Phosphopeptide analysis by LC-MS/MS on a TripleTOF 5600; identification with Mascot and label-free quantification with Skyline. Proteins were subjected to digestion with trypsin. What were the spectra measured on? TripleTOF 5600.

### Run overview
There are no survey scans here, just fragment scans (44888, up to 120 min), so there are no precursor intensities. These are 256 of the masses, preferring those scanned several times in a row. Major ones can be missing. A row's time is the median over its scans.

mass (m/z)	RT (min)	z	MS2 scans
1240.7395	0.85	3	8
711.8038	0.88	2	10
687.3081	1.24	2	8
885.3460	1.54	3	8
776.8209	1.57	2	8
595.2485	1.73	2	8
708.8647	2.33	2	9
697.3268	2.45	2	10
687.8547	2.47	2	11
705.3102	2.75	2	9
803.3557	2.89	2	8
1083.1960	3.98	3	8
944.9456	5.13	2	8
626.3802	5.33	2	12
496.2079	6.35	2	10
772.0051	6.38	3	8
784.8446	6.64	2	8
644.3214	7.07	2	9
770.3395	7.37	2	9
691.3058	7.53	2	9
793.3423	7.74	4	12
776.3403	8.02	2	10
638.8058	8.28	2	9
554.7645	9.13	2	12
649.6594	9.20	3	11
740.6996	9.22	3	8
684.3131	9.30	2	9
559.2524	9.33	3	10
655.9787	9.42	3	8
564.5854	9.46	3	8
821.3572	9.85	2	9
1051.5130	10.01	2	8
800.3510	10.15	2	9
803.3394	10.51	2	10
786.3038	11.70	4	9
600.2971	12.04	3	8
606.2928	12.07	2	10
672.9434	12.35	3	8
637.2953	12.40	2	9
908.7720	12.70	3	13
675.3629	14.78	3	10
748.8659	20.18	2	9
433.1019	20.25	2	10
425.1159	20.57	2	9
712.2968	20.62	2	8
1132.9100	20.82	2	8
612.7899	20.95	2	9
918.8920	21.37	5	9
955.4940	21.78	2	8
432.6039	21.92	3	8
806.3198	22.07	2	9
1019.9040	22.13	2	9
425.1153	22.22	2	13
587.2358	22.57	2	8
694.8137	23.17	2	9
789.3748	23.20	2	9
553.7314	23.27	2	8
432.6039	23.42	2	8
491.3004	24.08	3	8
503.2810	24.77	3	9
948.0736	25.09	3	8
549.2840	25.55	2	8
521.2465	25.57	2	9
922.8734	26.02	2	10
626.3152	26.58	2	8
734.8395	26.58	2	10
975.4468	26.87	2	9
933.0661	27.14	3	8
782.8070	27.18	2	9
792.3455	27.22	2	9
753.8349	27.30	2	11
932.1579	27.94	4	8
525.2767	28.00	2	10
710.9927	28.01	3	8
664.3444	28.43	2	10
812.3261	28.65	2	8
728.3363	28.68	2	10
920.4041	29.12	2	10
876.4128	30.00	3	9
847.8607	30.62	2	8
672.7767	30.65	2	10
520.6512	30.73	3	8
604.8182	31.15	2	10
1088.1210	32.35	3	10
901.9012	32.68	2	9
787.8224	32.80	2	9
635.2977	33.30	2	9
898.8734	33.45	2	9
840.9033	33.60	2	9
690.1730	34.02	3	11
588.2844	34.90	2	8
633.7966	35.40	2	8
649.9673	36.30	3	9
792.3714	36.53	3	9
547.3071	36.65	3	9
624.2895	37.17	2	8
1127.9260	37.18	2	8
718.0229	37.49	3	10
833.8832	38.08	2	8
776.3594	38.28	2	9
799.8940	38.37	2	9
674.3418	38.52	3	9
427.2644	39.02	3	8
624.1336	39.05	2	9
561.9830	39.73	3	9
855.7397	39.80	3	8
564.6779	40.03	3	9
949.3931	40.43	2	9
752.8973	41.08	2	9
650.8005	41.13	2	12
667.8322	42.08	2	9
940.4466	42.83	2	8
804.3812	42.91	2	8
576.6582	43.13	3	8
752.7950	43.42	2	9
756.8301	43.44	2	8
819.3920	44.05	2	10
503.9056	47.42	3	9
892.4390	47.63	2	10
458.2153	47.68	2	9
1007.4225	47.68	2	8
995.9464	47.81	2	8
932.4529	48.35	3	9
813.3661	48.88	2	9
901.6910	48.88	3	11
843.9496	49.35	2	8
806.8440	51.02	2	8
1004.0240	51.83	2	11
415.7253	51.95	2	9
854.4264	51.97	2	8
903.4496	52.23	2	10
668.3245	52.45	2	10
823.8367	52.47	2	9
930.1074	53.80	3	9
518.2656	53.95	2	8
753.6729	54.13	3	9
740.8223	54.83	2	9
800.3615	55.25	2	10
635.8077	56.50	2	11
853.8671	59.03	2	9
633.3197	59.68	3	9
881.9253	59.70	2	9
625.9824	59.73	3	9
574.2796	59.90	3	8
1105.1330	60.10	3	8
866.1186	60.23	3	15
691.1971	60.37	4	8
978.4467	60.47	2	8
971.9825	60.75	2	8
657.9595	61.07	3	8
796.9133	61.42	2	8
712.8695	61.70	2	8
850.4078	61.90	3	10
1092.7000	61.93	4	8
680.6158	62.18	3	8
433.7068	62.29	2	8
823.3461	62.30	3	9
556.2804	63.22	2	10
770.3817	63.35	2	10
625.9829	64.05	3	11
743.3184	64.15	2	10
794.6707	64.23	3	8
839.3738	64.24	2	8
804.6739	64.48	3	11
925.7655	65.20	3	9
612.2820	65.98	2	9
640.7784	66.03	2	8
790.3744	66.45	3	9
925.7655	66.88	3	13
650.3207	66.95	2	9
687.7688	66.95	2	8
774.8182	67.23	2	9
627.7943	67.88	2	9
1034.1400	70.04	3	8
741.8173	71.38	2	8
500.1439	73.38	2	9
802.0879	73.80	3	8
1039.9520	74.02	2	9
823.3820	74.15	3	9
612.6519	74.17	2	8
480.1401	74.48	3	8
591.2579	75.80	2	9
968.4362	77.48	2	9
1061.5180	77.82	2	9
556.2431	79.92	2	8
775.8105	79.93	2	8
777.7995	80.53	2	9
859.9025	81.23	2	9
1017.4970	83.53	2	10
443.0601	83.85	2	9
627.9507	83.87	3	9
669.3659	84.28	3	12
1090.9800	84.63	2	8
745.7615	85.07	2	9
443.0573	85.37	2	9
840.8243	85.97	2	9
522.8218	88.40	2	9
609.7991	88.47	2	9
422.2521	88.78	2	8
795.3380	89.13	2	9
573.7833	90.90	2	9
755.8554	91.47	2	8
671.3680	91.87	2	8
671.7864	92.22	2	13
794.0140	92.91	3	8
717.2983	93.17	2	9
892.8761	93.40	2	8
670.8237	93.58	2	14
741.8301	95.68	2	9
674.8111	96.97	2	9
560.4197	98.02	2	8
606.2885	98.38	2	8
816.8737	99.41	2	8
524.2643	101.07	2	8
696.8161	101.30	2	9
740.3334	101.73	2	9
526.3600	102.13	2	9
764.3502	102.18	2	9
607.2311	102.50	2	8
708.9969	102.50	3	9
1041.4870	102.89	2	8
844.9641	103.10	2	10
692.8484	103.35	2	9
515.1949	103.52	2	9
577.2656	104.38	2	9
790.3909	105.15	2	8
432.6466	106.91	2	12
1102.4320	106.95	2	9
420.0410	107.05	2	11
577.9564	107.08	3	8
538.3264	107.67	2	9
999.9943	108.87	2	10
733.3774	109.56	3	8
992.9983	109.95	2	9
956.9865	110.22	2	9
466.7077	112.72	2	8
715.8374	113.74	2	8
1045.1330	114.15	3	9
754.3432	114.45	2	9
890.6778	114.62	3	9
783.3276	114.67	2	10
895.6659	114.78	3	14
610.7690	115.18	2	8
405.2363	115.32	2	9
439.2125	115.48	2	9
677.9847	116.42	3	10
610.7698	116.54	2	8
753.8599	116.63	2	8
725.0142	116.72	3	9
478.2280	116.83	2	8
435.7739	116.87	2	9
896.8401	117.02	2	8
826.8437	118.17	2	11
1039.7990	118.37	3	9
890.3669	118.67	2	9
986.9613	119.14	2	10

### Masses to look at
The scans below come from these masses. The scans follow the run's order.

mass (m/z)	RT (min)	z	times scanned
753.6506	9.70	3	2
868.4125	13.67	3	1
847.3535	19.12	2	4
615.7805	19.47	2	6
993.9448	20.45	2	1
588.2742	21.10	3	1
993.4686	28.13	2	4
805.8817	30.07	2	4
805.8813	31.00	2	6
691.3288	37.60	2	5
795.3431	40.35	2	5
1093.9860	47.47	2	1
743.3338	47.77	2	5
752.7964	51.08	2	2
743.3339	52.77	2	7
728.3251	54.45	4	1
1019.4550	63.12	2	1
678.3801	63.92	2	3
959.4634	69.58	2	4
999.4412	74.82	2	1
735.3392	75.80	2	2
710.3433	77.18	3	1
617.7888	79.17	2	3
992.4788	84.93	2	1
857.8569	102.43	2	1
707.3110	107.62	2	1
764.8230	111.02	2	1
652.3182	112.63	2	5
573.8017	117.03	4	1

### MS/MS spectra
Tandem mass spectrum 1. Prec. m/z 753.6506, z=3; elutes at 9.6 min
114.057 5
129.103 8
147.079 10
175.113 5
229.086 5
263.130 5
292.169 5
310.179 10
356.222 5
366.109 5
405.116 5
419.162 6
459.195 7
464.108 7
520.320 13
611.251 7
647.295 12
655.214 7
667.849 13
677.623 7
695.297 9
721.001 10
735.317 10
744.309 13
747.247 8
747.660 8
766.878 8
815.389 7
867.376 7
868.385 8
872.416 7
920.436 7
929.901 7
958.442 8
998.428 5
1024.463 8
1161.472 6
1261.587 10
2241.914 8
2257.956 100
Peak assignments: y2 (310.179), y4 (520.320), y11^2 (667.849), y15^2 (929.901), b1 (114.057), b2 (229.086), y1-H2O (129.103), y2-H2O (292.169), y2-NH3^2 (147.079), y13-H3PO4^2 (766.878), y18-H3PO4^2 (1024.463), b13-H2O^2 (747.247), precursor-H3PO4^3 (721.001), precursor-H2O^3 (747.660)
Putative peptide: (+42.01)-ADGDNNES(+79.97)PQSHHDLPLYK
ID confidence: 90%

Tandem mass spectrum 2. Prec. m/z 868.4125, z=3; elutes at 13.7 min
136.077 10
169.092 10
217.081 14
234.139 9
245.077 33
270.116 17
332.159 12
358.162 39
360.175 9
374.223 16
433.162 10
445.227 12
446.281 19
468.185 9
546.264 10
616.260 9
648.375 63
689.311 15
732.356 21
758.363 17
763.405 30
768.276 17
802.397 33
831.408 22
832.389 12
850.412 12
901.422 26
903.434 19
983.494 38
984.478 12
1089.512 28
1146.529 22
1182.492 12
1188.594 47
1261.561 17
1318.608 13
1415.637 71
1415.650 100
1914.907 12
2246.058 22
Peak assignments: y6 (648.375), y7 (763.405), y9 (983.494), y10 (1146.529), y11 (1261.561), y12 (1318.608), y13 (1415.650), y17^2 (901.422), y18 (1914.907), y21 (2246.058), b2 (245.077), b3 (358.162), b6 (689.311), b7 (802.397), b8 (903.434), b10 (1089.512), b11 (1188.594), a2 (217.081), internal PAY (332.159), imm Y (136.077)
Putative peptide: DEIPAYLTGEVPGDYGYDPFGLSK
ID confidence: 99%

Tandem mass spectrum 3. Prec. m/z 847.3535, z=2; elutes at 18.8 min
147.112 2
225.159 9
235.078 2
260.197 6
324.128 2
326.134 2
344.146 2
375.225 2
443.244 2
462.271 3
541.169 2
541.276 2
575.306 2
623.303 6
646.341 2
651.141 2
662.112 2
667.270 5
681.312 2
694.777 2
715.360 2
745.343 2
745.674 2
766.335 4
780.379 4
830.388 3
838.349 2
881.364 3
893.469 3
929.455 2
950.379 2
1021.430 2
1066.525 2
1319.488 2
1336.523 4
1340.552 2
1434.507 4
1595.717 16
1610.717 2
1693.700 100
Peak assignments: y1 (147.112), y2 (260.197), y3 (375.225), y5 (575.306), y6 (646.341), b3 (344.146), b6 (667.270), b7 (766.335), b8 (881.364), b12 (1319.488), b13 (1434.507), y7-H3PO4 (715.360), y8-H3PO4 (830.388), y9-H3PO4 (929.455), y10-H3PO4 (1066.525), b3-H2O (326.134), b9-H3PO4 (950.379), b10-H3PO4 (1021.430), b13-H3PO4 (1336.523), precursor-H2O^2 (838.349), precursor (1693.700), internal GEH (324.128)
Putative peptide: (+42.01)-ATEGEHVDS(+79.97)AAEDLK
ID confidence: 99%

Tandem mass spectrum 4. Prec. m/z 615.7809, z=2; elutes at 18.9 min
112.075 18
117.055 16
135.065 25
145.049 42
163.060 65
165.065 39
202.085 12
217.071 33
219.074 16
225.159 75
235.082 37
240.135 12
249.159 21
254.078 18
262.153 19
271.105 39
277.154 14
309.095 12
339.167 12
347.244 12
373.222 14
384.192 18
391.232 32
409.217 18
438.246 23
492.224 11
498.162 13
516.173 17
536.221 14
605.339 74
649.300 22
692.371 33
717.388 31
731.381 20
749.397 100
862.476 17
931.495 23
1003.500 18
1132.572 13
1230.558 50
Peak assignments: y2 (262.153), y3 (409.217), y5 (605.339), y6 (692.371), y7 (749.397), y8 (862.476), b2 (202.085), y7-H2O (731.381), y9-H3PO4 (931.495), b3-H3PO4 (271.105), b4-H3PO4 (384.192)
Putative peptide: SNS(+79.97)LGSPVFSR
ID confidence: 95%

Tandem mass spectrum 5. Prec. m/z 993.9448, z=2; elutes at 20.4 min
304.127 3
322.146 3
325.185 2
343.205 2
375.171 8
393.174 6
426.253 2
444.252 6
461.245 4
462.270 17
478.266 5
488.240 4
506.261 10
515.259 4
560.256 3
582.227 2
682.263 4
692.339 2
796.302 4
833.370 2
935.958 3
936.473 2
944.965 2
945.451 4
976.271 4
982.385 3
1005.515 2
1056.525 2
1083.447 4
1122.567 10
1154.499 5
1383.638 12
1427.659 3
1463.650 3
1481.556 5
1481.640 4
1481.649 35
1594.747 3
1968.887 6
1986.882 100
Peak assignments: y5 (515.259), y6 (682.263), y7 (796.302), y9 (982.385), y10 (1083.447), y11 (1154.499), y14 (1481.640), y16^2 (833.370), b3 (322.146), b4 (393.174), b5 (506.261), y11-H3PO4 (1056.525), y14-H3PO4 (1383.638), y14-H3PO4^2 (692.339), b3-H2O (304.127), b4-H2O (375.171), a5 (478.266), precursor-H3PO4^2 (944.965), precursor (1986.882)
Putative peptide: GYTALPTEATSVNS(+79.97)PGADR
ID confidence: 99%

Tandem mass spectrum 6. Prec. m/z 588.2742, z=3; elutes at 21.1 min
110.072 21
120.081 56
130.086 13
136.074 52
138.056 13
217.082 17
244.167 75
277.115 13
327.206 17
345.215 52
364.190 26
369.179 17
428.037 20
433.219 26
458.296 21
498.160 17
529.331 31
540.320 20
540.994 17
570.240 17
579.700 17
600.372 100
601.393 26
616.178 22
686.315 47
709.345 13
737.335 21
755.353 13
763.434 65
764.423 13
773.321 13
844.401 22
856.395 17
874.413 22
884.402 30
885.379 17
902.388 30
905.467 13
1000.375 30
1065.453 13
Peak assignments: y2 (244.167), y3 (345.215), y4 (458.296), y5 (529.331), y6 (600.372), y7 (763.434), b2 (277.115), b3 (433.219), b8 (1000.375), y1-NH3 (130.086), y3-H2O (327.206), b6-H3PO4 (686.315), b8-H3PO4 (902.388), b9-H3PO4 (1065.453), internal SE (217.082), imm F (120.081), imm Y (136.074)
Putative peptide: FERPS(+79.97)SSEYAAITPK
ID confidence: 45%
Close rivals: FERPSS(+79.97)SEYAAITPK (40%); FERPSSS(+79.97)EYAAITPK (10%)
The fragments leave the site open.

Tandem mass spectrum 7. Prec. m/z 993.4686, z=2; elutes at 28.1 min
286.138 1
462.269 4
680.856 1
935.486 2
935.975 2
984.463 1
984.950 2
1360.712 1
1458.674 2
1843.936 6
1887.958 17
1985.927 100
Peak assignments: y12 (1458.674), b3 (286.138), y12-H3PO4 (1360.712), y12-H3PO4^2 (680.856), precursor-H2O^2 (984.463), precursor-NH3^2 (984.950), precursor (1985.927)
Putative peptide: GVEIEPYSSLNTS(+79.97)PTRR
ID confidence: 35%
Close rivals: GVEIEPYSS(+79.97)LNTSPTRR (5%); GVEIEPYS(+79.97)SLNTSPTRR (5%); GVEIEPYSSLNTSPT(+79.97)RR (5%)
The fragments leave the site open.

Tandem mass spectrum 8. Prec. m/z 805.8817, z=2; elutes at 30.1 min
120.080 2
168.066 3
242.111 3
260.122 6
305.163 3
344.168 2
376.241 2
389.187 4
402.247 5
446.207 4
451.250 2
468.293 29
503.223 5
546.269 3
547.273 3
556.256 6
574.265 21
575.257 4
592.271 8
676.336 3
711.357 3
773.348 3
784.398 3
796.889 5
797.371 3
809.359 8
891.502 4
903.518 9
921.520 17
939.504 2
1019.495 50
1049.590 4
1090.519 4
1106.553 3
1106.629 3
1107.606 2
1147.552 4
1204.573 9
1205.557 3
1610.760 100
Peak assignments: y4 (468.293), y7 (809.359), y9 (1019.495), y10 (1090.519), y11 (1147.552), y12 (1204.573), y13^2 (676.336), b3 (260.122), b7 (592.271), y9-H3PO4 (921.520), y11-H3PO4 (1049.590), b3-H2O (242.111), b4-H2O (389.187), b5-H2O (446.207), b6-H2O (503.223), b7-H2O (574.265), b9-H2O (784.398), precursor-H2O^2 (796.889), precursor-NH3^2 (797.371), precursor (1610.760), imm F (120.080)
Putative peptide: TGTFGGAPLSSS(+79.97)PPVR
ID confidence: 65%
Close rivals: TGTFGGAPLS(+79.97)SSPPVR (10%); TGTFGGAPLSS(+79.97)SPPVR (10%)
The fragments leave the site open.

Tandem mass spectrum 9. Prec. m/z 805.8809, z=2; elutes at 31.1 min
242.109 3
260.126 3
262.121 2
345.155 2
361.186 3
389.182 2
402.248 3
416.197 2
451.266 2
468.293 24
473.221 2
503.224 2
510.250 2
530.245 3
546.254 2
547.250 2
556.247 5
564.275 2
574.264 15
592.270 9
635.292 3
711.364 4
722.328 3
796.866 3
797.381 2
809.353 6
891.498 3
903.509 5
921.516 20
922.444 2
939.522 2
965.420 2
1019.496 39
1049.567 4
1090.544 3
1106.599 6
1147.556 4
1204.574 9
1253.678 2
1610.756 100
Peak assignments: y4 (468.293), y5 (635.292), y6 (722.328), y7 (809.353), y8 (922.444), y9 (1019.496), y9^2 (510.250), y10 (1090.544), y11 (1147.556), y12 (1204.574), b3 (260.126), b7 (592.270), y4-NH3 (451.266), y9-H3PO4 (921.516), y11-H3PO4 (1049.567), y12-H3PO4 (1106.599), y13-H3PO4 (1253.678), b3-H2O (242.109), b4-H2O (389.182), b6-H2O (503.224), b7-H2O (574.264), precursor-H2O^2 (796.866), precursor-NH3^2 (797.381), precursor (1610.756), internal FGG (262.121)
Putative peptide: TGTFGGAPLSSS(+79.97)PPVR
ID confidence: 98%

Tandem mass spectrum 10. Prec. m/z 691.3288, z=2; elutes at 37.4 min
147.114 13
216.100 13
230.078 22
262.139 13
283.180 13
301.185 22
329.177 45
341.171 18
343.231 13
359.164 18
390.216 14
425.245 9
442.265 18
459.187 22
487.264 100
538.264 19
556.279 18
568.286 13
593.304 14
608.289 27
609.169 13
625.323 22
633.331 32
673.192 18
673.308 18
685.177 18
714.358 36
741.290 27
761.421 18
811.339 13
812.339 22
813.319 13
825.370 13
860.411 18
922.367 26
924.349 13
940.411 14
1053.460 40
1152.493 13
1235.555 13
Peak assignments: y1 (147.114), y3 (390.216), y4 (487.264), y6 (741.290), y7 (812.339), y8 (940.411), y9 (1053.460), b3 (216.100), b4 (329.177), b5 (442.265), b12 (1235.555), y5-H3PO4 (556.279), y7-H3PO4 (714.358), y8-H2O (922.367)
Putative peptide: ASGLLQASS(+79.97)PGWK
ID confidence: 75%
Close rivals: ASGLLQAS(+79.97)SPGWK (25%)
The fragments leave the site open.

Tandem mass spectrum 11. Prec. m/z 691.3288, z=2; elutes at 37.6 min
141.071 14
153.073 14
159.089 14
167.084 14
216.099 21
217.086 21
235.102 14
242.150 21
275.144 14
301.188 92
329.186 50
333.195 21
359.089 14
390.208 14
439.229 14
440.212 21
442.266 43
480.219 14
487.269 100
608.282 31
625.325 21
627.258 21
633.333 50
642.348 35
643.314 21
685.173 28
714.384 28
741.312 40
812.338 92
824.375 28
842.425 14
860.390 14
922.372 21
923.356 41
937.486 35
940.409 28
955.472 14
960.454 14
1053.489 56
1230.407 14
Peak assignments: y2 (333.195), y3 (390.208), y4 (487.269), y6 (741.312), y7 (812.338), y8 (940.409), y9 (1053.489), b3 (216.099), b4 (329.186), b5 (442.266), y6-H3PO4 (643.314), y8-H3PO4 (842.425), y8-H2O (922.372), y8-NH3 (923.356), a4 (301.188), precursor-H3PO4^2 (642.348), internal LQ (242.150)
Putative peptide: ASGLLQASS(+79.97)PGWK
ID confidence: 85%
Close rivals: ASGLLQAS(+79.97)SPGWK (15%)
The fragments leave the site open.

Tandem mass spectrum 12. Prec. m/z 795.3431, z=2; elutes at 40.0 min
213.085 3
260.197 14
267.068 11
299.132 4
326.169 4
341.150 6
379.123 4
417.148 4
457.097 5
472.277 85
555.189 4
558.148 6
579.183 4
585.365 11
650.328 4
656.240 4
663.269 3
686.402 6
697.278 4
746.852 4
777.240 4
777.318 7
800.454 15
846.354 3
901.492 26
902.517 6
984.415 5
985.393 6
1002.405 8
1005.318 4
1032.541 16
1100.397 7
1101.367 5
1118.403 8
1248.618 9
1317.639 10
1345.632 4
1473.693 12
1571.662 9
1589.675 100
Peak assignments: y2 (260.197), y4 (472.277), y5 (585.365), y6 (686.402), y7 (800.454), y8 (901.492), y9 (1032.541), y11 (1248.618), b4 (457.097), b5 (558.148), b9 (1005.318), b10 (1118.403), y12-H3PO4 (1317.639), b10-H2O (1100.397), b10-NH3 (1101.367), precursor (1589.675), internal PD (213.085), internal LPD (326.169)
Putative peptide: SSS(+79.97)DTMTNTLPDLK
ID confidence: 50%
Close rivals: S(+79.97)SSDTMTNTLPDLK (25%); SS(+79.97)SDTMTNTLPDLK (20%)
The fragments leave the site open.

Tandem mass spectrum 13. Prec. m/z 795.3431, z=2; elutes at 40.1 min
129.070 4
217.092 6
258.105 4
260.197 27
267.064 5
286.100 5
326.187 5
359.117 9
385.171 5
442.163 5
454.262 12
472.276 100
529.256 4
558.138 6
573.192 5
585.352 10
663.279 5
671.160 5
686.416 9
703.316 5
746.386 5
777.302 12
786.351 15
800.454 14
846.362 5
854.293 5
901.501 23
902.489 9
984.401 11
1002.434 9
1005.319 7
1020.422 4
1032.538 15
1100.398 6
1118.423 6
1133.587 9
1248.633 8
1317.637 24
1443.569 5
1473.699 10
Peak assignments: y2 (260.197), y4 (472.276), y5 (585.352), y6 (686.416), y7 (800.454), y8 (901.501), y9 (1032.538), y10 (1133.587), y11 (1248.633), b5 (558.138), b9 (1005.319), b10 (1118.423), b13 (1443.569), y4-H2O (454.262), y12-H3PO4 (1317.637), b4-H3PO4 (359.117), b10-H3PO4 (1020.422), b10-H2O (1100.398), precursor-H2O^2 (786.351)
Putative peptide: SSS(+79.97)DTMTNTLPDLK
ID confidence: 60%
Close rivals: S(+79.97)SSDTMTNTLPDLK (20%); SS(+79.97)SDTMTNTLPDLK (15%)
The fragments leave the site open.

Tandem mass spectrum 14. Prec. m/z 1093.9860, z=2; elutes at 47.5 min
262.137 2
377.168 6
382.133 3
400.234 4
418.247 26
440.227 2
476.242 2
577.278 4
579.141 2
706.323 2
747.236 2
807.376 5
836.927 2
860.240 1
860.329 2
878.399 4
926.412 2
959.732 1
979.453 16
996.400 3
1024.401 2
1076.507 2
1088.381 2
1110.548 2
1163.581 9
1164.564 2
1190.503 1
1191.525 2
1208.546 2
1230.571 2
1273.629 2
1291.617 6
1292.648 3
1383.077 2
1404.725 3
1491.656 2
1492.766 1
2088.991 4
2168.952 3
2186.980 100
Peak assignments: y2 (262.137), y3 (377.168), y4 (476.242), y5 (577.278), y6 (706.323), y7 (807.376), y8 (878.399), y9 (979.453), y11 (1163.581), y12 (1291.617), y13 (1404.725), b9 (1024.401), y12-H2O (1273.629), y16-NH3^2 (836.927), b9-H3PO4 (926.412), b11-H3PO4 (1110.548), b11-H2O (1190.503), a9 (996.400), precursor (2186.980)
Putative peptide: ESNS(+79.97)PTSLQAITATETVDDK
ID confidence: 75%
Close rivals: ESNSPTS(+79.97)LQAITATETVDDK (10%); ES(+79.97)NSPTSLQAITATETVDDK (5%); ESNSPT(+79.97)SLQAITATETVDDK (5%)
The fragments leave the site open.

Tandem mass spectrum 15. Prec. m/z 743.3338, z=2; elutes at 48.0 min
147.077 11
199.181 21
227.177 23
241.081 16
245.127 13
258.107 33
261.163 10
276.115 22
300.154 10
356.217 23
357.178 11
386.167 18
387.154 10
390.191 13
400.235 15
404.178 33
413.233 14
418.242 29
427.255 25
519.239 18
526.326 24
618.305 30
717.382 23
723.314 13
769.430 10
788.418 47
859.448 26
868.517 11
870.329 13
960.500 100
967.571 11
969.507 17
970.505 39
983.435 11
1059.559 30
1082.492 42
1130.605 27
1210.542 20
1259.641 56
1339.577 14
Peak assignments: y1 (147.077), y2 (276.115), y3 (404.178), b6 (723.314), b7 (870.329), b8 (983.435), b9 (1082.492), b10 (1210.542), b11 (1339.577), y2-H2O (258.107), y3-H2O (386.167), y3-NH3 (387.154), internal VQE (357.178)
Putative peptide: LMEYGEM(+15.99)LVQEQ
ID confidence: 95%

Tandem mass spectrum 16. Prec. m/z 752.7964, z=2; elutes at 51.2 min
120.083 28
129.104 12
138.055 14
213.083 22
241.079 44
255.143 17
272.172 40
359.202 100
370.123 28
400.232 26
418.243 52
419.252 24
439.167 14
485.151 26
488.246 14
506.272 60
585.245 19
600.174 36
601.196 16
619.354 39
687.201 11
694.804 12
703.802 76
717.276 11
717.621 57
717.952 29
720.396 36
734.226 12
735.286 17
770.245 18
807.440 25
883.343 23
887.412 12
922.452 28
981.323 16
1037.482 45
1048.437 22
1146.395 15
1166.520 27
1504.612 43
Peak assignments: y2 (272.172), y3 (359.202), y4 (506.272), y5 (619.354), y6 (720.396), y7 (807.440), y8 (922.452), y9 (1037.482), y10 (1166.520), b9 (1146.395), y2-NH3 (255.143), b2-H3PO4 (241.079), b3-H3PO4 (370.123), b4-H3PO4 (485.151), b5-H3PO4 (600.174), b6-H3PO4 (687.201), b8-H2O (981.323), precursor-H3PO4^2 (703.802), imm F (120.083)
Putative peptide: (+42.01)-S(+79.97)EEDDSTLFSPR
ID confidence: 99%

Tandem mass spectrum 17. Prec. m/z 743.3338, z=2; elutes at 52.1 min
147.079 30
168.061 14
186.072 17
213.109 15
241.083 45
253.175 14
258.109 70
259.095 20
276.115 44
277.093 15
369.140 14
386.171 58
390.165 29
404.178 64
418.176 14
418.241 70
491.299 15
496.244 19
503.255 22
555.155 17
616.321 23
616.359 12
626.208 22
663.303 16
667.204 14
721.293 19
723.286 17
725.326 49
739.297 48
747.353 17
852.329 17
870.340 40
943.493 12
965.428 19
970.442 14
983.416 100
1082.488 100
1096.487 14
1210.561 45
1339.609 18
The same precursor as scan 15, but 4 min later. A modification may sit on another residue here, which would move the fragments between the two sites. Recurring here: that scan's b7, b8, b9, b10, y1, y2 and y3.
Peak assignments: y1 (147.079), y2 (276.115), y3 (404.178), y4 (503.255), y5 (616.321), y9 (1096.487), b3 (390.165), b6 (739.297), b7 (870.340), b8 (983.416), b9 (1082.488), b10 (1210.561), b11 (1339.609), y2-H2O (258.109), y2-NH3 (259.095), y3-H2O (386.171), b6-H2O (721.293), b7-H2O (852.329), b8-H2O (965.428)
Putative peptide: LM(+15.99)EYGEMLVQEQ
ID confidence: 99%

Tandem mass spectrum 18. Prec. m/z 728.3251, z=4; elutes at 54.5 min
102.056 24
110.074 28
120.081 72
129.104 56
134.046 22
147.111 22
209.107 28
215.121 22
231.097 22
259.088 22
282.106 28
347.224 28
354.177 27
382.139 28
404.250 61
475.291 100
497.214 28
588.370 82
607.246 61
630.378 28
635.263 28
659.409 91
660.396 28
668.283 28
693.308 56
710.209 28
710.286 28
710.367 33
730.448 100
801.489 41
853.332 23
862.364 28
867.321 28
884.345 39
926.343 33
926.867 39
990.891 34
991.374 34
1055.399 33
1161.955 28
Peak assignments: y1 (147.111), y4 (404.250), y5 (475.291), y6 (588.370), y7 (659.409), y8 (730.448), y9 (801.489), b5 (497.214), b7 (668.283), b9 (884.345), b18^2 (926.343), b19^2 (990.891), b20^2 (1055.399), b23^2 (1161.955), y1-H2O (129.104), b9-NH3 (867.321), b17-NH3^2 (853.332), imm E (102.056)
Putative peptide: HSSANGNSEVNGKSS(+79.97)DAEEEAAAIASAVK
ID confidence: 45%
Close rivals: HSSANGNSEVNGKS(+79.97)SDAEEEAAAIASAVK (45%)
The fragments leave the site open.

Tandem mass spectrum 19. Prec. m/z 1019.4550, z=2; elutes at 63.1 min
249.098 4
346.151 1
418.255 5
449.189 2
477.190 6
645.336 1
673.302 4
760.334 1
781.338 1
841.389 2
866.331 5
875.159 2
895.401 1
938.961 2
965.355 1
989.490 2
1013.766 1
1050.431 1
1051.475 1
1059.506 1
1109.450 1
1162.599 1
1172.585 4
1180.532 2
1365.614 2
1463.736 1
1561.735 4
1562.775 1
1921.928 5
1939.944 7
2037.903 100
Peak assignments: y8 (866.331), y10 (1050.431), y13 (1365.614), y15 (1561.735), y17^2 (895.401), b2 (249.098), b3 (346.151), b4 (477.190), b6 (673.302), b7 (760.334), b10 (1059.506), b11 (1172.585), y15-H3PO4 (1463.736), b8-H2O (841.389), precursor (2037.903)
Putative peptide: (-17.03)-QHPMPVSVEAIGSSSS(+79.97)SFK
ID confidence: 20%
Close rivals: (-17.03)-QHPMPVSVEAIGSSSSS(+79.97)FK (20%); (-17.03)-QHPMPVSVEAIGSSS(+79.97)SSFK (15%); (-17.03)-QHPMPVSVEAIGSS(+79.97)SSSFK (15%)
The fragments leave the site open.

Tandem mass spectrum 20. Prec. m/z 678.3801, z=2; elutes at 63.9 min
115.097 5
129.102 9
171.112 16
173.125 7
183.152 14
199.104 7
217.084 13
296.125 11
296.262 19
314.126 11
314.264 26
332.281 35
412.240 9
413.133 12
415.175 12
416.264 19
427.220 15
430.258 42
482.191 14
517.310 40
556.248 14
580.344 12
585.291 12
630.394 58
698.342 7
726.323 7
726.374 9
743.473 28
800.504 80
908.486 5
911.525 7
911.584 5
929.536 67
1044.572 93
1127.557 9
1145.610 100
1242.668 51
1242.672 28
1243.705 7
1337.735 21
Peak assignments: y3 (416.264), y4 (517.310), y5 (630.394), y6 (743.473), y7 (800.504), y8 (929.536), y9 (1044.572), y10 (1145.610), y11 (1242.668), b4 (427.220), b7 (726.374), y8-H2O (911.525), a2 (183.152), internal GL (171.112), internal TD (217.084)
Putative peptide: LPTDEGLLTQIR
ID confidence: 99%

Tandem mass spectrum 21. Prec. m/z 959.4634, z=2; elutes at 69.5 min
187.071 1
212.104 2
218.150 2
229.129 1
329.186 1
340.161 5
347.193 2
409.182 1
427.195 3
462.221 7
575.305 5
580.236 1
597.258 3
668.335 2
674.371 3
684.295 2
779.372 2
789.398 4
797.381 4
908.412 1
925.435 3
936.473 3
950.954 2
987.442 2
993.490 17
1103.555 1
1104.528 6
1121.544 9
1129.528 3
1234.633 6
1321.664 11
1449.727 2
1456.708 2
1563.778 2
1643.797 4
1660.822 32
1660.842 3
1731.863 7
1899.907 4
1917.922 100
Peak assignments: y2 (218.150), y3 (347.193), y4 (462.221), y5 (575.305), y6 (674.371), y7 (789.398), y8 (936.473), y9 (993.490), y10 (1121.544), y11 (1234.633), y12 (1321.664), y13 (1449.727), y14 (1563.778), y15 (1660.822), y16 (1731.863), b2 (187.071), b6 (597.258), b7 (684.295), b8 (797.381), b9 (925.435), b11 (1129.528), b14 (1456.708), y3-H2O (329.186), y10-NH3 (1104.528), y15-NH3 (1643.797), b6-NH3 (580.236), b8-H2O (779.372), b9-NH3 (908.412), precursor-NH3^2 (950.954), precursor (1917.922), internal PN (212.104), internal PNQ (340.161), internal PNQS (427.195), internal PNQSLQ (668.335)
Putative peptide: DAAPNQSLQGFDVIDEAK
ID confidence: 99%

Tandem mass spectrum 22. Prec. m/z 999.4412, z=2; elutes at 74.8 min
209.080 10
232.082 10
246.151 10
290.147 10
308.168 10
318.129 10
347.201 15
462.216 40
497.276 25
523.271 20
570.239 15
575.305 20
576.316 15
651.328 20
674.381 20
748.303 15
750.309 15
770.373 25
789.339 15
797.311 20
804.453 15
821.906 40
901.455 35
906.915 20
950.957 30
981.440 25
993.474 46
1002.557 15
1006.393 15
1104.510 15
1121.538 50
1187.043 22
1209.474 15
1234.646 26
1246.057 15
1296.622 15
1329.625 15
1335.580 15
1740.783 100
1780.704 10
Relative to scan 21, this peptide measures about 79.96 Da heavier. Recurring here: scan 21's y4, y5, y6, y9, y10 and y11. Moved by the same mass: scan 21's b11 to 1209.474, y15 to 1740.783.
Peak assignments: y4 (462.216), y5 (575.305), y6 (674.381), y9 (993.474), y10 (1121.538), y11 (1234.646), y15 (1740.783), b11 (1209.474), y10-NH3 (1104.510), y15-H3PO4^2 (821.906), internal PNQS(+79.97)LQ (748.303)
Putative peptide: DAAPNQS(+79.97)LQGFDVIDEAK
ID confidence: 90%

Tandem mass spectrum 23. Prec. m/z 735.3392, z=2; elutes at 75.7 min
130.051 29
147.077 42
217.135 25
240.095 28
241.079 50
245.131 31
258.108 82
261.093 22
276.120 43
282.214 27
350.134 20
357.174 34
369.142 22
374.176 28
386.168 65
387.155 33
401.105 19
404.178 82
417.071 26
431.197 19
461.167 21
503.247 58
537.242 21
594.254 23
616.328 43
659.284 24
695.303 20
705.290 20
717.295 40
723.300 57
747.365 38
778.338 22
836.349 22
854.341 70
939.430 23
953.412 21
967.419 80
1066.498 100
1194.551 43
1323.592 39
Relative to scan 15, the neutral mass is about 15.99 Da lighter. The peaks in common include that scan's b6, y1, y2 and y3. Shifted by that mass: scan 15's b7 to 854.341, b9 to 1066.498, b10 to 1194.551, b11 to 1323.592.
Peak assignments: y1 (147.077), y2 (276.120), y3 (404.178), y4 (503.247), y5 (616.328), y6 (747.365), b2 (245.131), b3 (374.176), b4 (537.242), b5 (594.254), b6 (723.300), b7 (854.341), b8 (967.419), b9 (1066.498), b10 (1194.551), b11 (1323.592), y1-NH3 (130.051), y2-H2O (258.108), y3-H2O (386.168), y3-NH3 (387.155), b6-H2O (705.290), a2 (217.135), a6 (695.303), a8 (939.430), internal EYG (350.134), internal VQE (357.174), internal GEML (431.197)
Putative peptide: LMEYGEMLVQEQ
ID confidence: 99%

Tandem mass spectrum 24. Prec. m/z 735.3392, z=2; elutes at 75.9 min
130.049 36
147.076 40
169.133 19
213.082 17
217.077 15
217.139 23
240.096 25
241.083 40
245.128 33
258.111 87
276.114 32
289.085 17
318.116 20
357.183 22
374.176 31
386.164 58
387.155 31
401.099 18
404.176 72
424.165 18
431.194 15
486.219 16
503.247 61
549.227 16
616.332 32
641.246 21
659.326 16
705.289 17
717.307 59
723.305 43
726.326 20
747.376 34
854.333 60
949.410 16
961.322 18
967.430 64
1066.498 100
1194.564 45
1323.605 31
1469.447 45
Same precursor as scan 23 and at about the same time. Shared peaks include scan 23's b10, b11, y1, y2, y3, y4, y5 and y6.
Peak assignments: y1 (147.076), y2 (276.114), y3 (404.176), y4 (503.247), y5 (616.332), y6 (747.376), b2 (245.128), b3 (374.176), b6 (723.305), b7 (854.333), b8 (967.430), b9 (1066.498), b10 (1194.564), b11 (1323.605), y1-NH3 (130.049), y2-H2O (258.111), y3-H2O (386.164), y3-NH3 (387.155), y4-NH3 (486.219), b6-H2O (705.289), b8-H2O (949.410), a2 (217.139), precursor-H2O^2 (726.326)
Putative peptide: LMEYGEMLVQEQ
ID confidence: 99%

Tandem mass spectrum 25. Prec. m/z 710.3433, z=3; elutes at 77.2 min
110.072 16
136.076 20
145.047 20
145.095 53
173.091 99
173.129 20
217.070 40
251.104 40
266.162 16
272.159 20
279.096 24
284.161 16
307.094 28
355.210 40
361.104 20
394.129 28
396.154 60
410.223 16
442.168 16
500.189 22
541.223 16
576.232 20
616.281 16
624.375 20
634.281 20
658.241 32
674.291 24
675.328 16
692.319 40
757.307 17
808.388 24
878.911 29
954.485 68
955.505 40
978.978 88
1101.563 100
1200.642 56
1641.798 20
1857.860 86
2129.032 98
Peak assignments: y3 (355.210), y6 (624.375), y9 (954.485), y10 (1101.563), y11 (1200.642), y14 (1641.798), y15^2 (878.911), y16 (1857.860), y17^2 (978.978), b2 (173.091), b3 (272.159), y2-H2O (266.162), a2 (145.095), internal DY-CO (251.104), internal DY (279.096), imm H (110.072), imm Y (136.076)
Putative peptide: TAVTDYDYVFSENGLVAHK
ID confidence: 99%

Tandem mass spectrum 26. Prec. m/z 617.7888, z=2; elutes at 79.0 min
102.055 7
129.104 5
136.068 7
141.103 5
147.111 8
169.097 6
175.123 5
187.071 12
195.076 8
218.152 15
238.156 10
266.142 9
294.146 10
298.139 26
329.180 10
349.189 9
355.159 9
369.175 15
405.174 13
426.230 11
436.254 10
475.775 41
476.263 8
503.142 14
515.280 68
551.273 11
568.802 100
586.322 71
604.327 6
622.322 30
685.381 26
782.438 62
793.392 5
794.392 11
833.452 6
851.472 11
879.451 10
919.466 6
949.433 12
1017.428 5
Peak assignments: y1 (147.111), y2 (218.152), y5 (515.280), y6 (586.322), y7 (685.381), y8 (782.438), y9 (949.433), b2 (187.071), b10 (1017.428), y3-H2O (329.180), y9-H3PO4 (851.472), y9-H3PO4^2 (426.230), y10-H3PO4^2 (475.775), b4-H3PO4 (355.159), b6-H3PO4 (551.273), b7-H3PO4 (622.322), b10-H3PO4 (919.466), precursor-H3PO4^2 (568.802), internal AP-CO (141.103), internal AP (169.097), internal PAE (298.139), internal APAE (369.175), internal PVAPA (436.254), imm E (102.055)
Putative peptide: GEVS(+79.97)PVAPAEAK
ID confidence: 99%

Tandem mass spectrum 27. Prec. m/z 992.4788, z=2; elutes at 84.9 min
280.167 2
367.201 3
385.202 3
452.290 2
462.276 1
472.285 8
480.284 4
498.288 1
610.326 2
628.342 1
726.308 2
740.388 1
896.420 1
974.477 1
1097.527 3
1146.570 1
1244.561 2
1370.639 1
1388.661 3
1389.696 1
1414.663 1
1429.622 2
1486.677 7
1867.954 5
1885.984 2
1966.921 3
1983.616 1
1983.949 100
Peak assignments: y4 (472.285), y6 (726.308), y8 (896.420), y11 (1244.561), y13 (1429.622), y14 (1486.677), b4 (385.202), b5 (498.288), b8 (740.388), b10 (974.477), y6-H3PO4 (628.342), y11-H3PO4 (1146.570), y14-H3PO4 (1388.661), b3-H2O (280.167), b4-H2O (367.201), b5-H2O (480.284), b15-H3PO4 (1414.663), precursor (1983.949)
Putative peptide: SPLSIGGQFSNGLSS(+79.97)PSLR
ID confidence: 75%
Close rivals: SPLSIGGQFSNGLS(+79.97)SPSLR (10%)
The fragments leave the site open.

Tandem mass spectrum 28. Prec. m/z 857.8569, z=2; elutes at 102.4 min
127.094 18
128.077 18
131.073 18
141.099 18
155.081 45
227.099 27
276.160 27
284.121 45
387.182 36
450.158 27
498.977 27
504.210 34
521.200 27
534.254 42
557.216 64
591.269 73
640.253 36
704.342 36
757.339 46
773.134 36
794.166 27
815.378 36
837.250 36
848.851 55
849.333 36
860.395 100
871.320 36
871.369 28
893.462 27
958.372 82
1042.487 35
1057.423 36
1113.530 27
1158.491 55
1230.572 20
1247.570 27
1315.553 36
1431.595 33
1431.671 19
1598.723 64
Peak assignments: y2 (276.160), y5 (591.269), y6 (704.342), y8 (958.372), y10 (1158.491), y13 (1431.595), b2 (155.081), b3 (284.121), b6 (557.216), b8 (757.339), y3-H2O (387.182), y8-H3PO4 (860.395), b7-H2O (640.253), precursor-H2O^2 (848.851), precursor-NH3^2 (849.333)
Putative peptide: GPESDATVS(+79.97)SIGEEEK
ID confidence: 70%
Close rivals: GPESDATVSS(+79.97)IGEEEK (15%)
The fragments leave the site open.

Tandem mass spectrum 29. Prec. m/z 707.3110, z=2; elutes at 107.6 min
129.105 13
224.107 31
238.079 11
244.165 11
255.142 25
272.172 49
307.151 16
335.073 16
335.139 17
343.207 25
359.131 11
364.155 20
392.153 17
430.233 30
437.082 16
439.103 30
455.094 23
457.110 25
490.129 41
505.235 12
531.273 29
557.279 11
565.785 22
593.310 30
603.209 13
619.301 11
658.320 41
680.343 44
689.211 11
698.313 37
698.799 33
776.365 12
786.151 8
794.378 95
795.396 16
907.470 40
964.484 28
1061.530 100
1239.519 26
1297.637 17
Peak assignments: y2 (272.172), y3 (343.207), y4 (430.233), y5 (593.310), y6 (680.343), y7 (794.378), y8 (907.470), y9 (964.484), y10 (1061.530), y10^2 (531.273), b12 (1239.519), y2-NH3 (255.142), y7-H2O (776.365), y11-H3PO4^2 (565.785), b3-H2O (335.073), b5-NH3 (490.129), b6-NH3 (603.209), precursor-H3PO4^2 (658.320), precursor-H2O^2 (698.313), precursor-NH3^2 (698.799)
Putative peptide: QGS(+79.97)PGLNSYSAPR
ID confidence: 99%

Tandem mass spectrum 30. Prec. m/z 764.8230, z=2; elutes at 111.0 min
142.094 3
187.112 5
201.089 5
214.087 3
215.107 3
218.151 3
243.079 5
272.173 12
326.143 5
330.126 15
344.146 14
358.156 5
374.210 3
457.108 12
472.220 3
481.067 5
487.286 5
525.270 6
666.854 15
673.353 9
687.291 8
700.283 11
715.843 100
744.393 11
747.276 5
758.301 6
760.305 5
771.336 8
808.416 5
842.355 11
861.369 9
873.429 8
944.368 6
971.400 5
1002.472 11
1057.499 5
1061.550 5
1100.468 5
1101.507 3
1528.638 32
Peak assignments: y2 (218.151), y6 (700.283), y7 (771.336), y8 (842.355), y9 (971.400), y10 (1100.468), b2 (201.089), b3 (330.126), b6 (687.291), b9 (944.368), y4-H3PO4 (374.210), y5-H3PO4 (487.286), y7-H3PO4 (673.353), y8-H3PO4 (744.393), y9-H3PO4 (873.429), y10-H3PO4 (1002.472), precursor-H3PO4^2 (715.843), precursor (1528.638)
Putative peptide: AEEVEEAADLSS(+79.97)AK
ID confidence: 55%
Close rivals: AEEVEEAADLS(+79.97)SAK (45%)
The fragments leave the site open.

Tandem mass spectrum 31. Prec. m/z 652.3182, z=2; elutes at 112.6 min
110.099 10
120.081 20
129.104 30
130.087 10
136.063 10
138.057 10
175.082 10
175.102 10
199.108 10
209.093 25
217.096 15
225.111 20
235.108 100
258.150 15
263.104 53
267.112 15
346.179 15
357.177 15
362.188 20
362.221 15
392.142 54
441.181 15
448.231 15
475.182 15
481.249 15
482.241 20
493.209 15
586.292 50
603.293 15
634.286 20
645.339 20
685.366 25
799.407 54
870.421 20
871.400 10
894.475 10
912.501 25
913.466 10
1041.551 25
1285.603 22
Peak assignments: y5 (586.292), y6 (685.366), y7 (799.407), y8 (912.501), y9 (1041.551), b2 (263.104), b3 (392.142), y1-H2O (129.104), y1-NH3 (130.087), y2-NH3 (258.150), y4-H2O (481.249), y4-NH3 (482.241), y8-H2O (894.475), y8-NH3^2 (448.231), a2 (235.108), internal ELN (357.177), imm F (120.081)
Putative peptide: DFELNVSHSQK
ID confidence: 99%

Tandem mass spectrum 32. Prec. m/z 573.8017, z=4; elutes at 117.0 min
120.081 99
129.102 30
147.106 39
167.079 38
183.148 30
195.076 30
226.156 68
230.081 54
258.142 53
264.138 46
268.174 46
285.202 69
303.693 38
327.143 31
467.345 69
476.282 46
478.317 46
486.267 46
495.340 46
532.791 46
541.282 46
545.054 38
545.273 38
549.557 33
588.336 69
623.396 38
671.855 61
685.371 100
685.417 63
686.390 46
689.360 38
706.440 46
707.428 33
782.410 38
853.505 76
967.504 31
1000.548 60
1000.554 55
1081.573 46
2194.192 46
Peak assignments: y5 (588.336), b2 (285.202), b4 (495.340), b5 (623.396), b9 (1081.573), y1-H2O (129.102), y2-H2O (258.142), y9-H3PO4 (1000.548), y12-H3PO4^2 (671.855), b2-NH3 (268.174), b4-NH3 (478.317), b5-NH3^2 (303.693), b6-H2O (706.440), a4 (467.345), internal PK (226.156), imm F (120.081)
Putative peptide: KRPIQTQDNIFVS(+79.97)PPKSEK
ID confidence: 90%

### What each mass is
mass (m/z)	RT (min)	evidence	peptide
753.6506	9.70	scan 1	(+42.01)-ADGDNNES(+79.97)PQSHHDLPLYK
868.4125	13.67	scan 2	DEIPAYLTGEVPGDYGYDPFGLSK
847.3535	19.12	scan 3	(+42.01)-ATEGEHVDS(+79.97)AAEDLK
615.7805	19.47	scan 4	SNS(+79.97)LGSPVFSR
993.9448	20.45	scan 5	GYTALPTEATSVNS(+79.97)PGADR
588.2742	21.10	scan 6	FERPS(+79.97)SSEYAAITPK (site uncertain)
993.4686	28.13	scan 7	GVEIEPYSSLNTS(+79.97)PTRR (only a guess)
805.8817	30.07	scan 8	TGTFGGAPLSSS(+79.97)PPVR (site uncertain)
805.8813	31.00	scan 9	TGTFGGAPLSSS(+79.97)PPVR
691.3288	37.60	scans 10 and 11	ASGLLQASS(+79.97)PGWK (site uncertain)
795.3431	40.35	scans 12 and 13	SSS(+79.97)DTMTNTLPDLK (site uncertain)
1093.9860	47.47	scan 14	ESNS(+79.97)PTSLQAITATETVDDK (site uncertain)
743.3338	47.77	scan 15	LMEYGEM(+15.99)LVQEQ
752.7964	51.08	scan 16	(+42.01)-S(+79.97)EEDDSTLFSPR
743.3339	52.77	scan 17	LM(+15.99)EYGEMLVQEQ
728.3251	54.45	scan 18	HSSANGNSEVNGKSS(+79.97)DAEEEAAAIASAVK (site uncertain)
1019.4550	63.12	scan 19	(-17.03)-QHPMPVSVEAIGSSSS(+79.97)SFK (only a guess)
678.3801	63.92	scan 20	LPTDEGLLTQIR
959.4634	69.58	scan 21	DAAPNQSLQGFDVIDEAK
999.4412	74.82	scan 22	DAAPNQS(+79.97)LQGFDVIDEAK
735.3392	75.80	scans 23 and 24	LMEYGEMLVQEQ
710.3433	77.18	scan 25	TAVTDYDYVFSENGLVAHK
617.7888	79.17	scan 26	GEVS(+79.97)PVAPAEAK
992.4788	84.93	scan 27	SPLSIGGQFSNGLSS(+79.97)PSLR (site uncertain)
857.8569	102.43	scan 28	GPESDATVS(+79.97)SIGEEEK (site uncertain)
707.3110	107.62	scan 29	QGS(+79.97)PGLNSYSAPR
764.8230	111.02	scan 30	AEEVEEAADLSS(+79.97)AK (site uncertain)
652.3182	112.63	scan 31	DFELNVSHSQK
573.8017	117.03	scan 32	KRPIQTQDNIFVS(+79.97)PPKSEK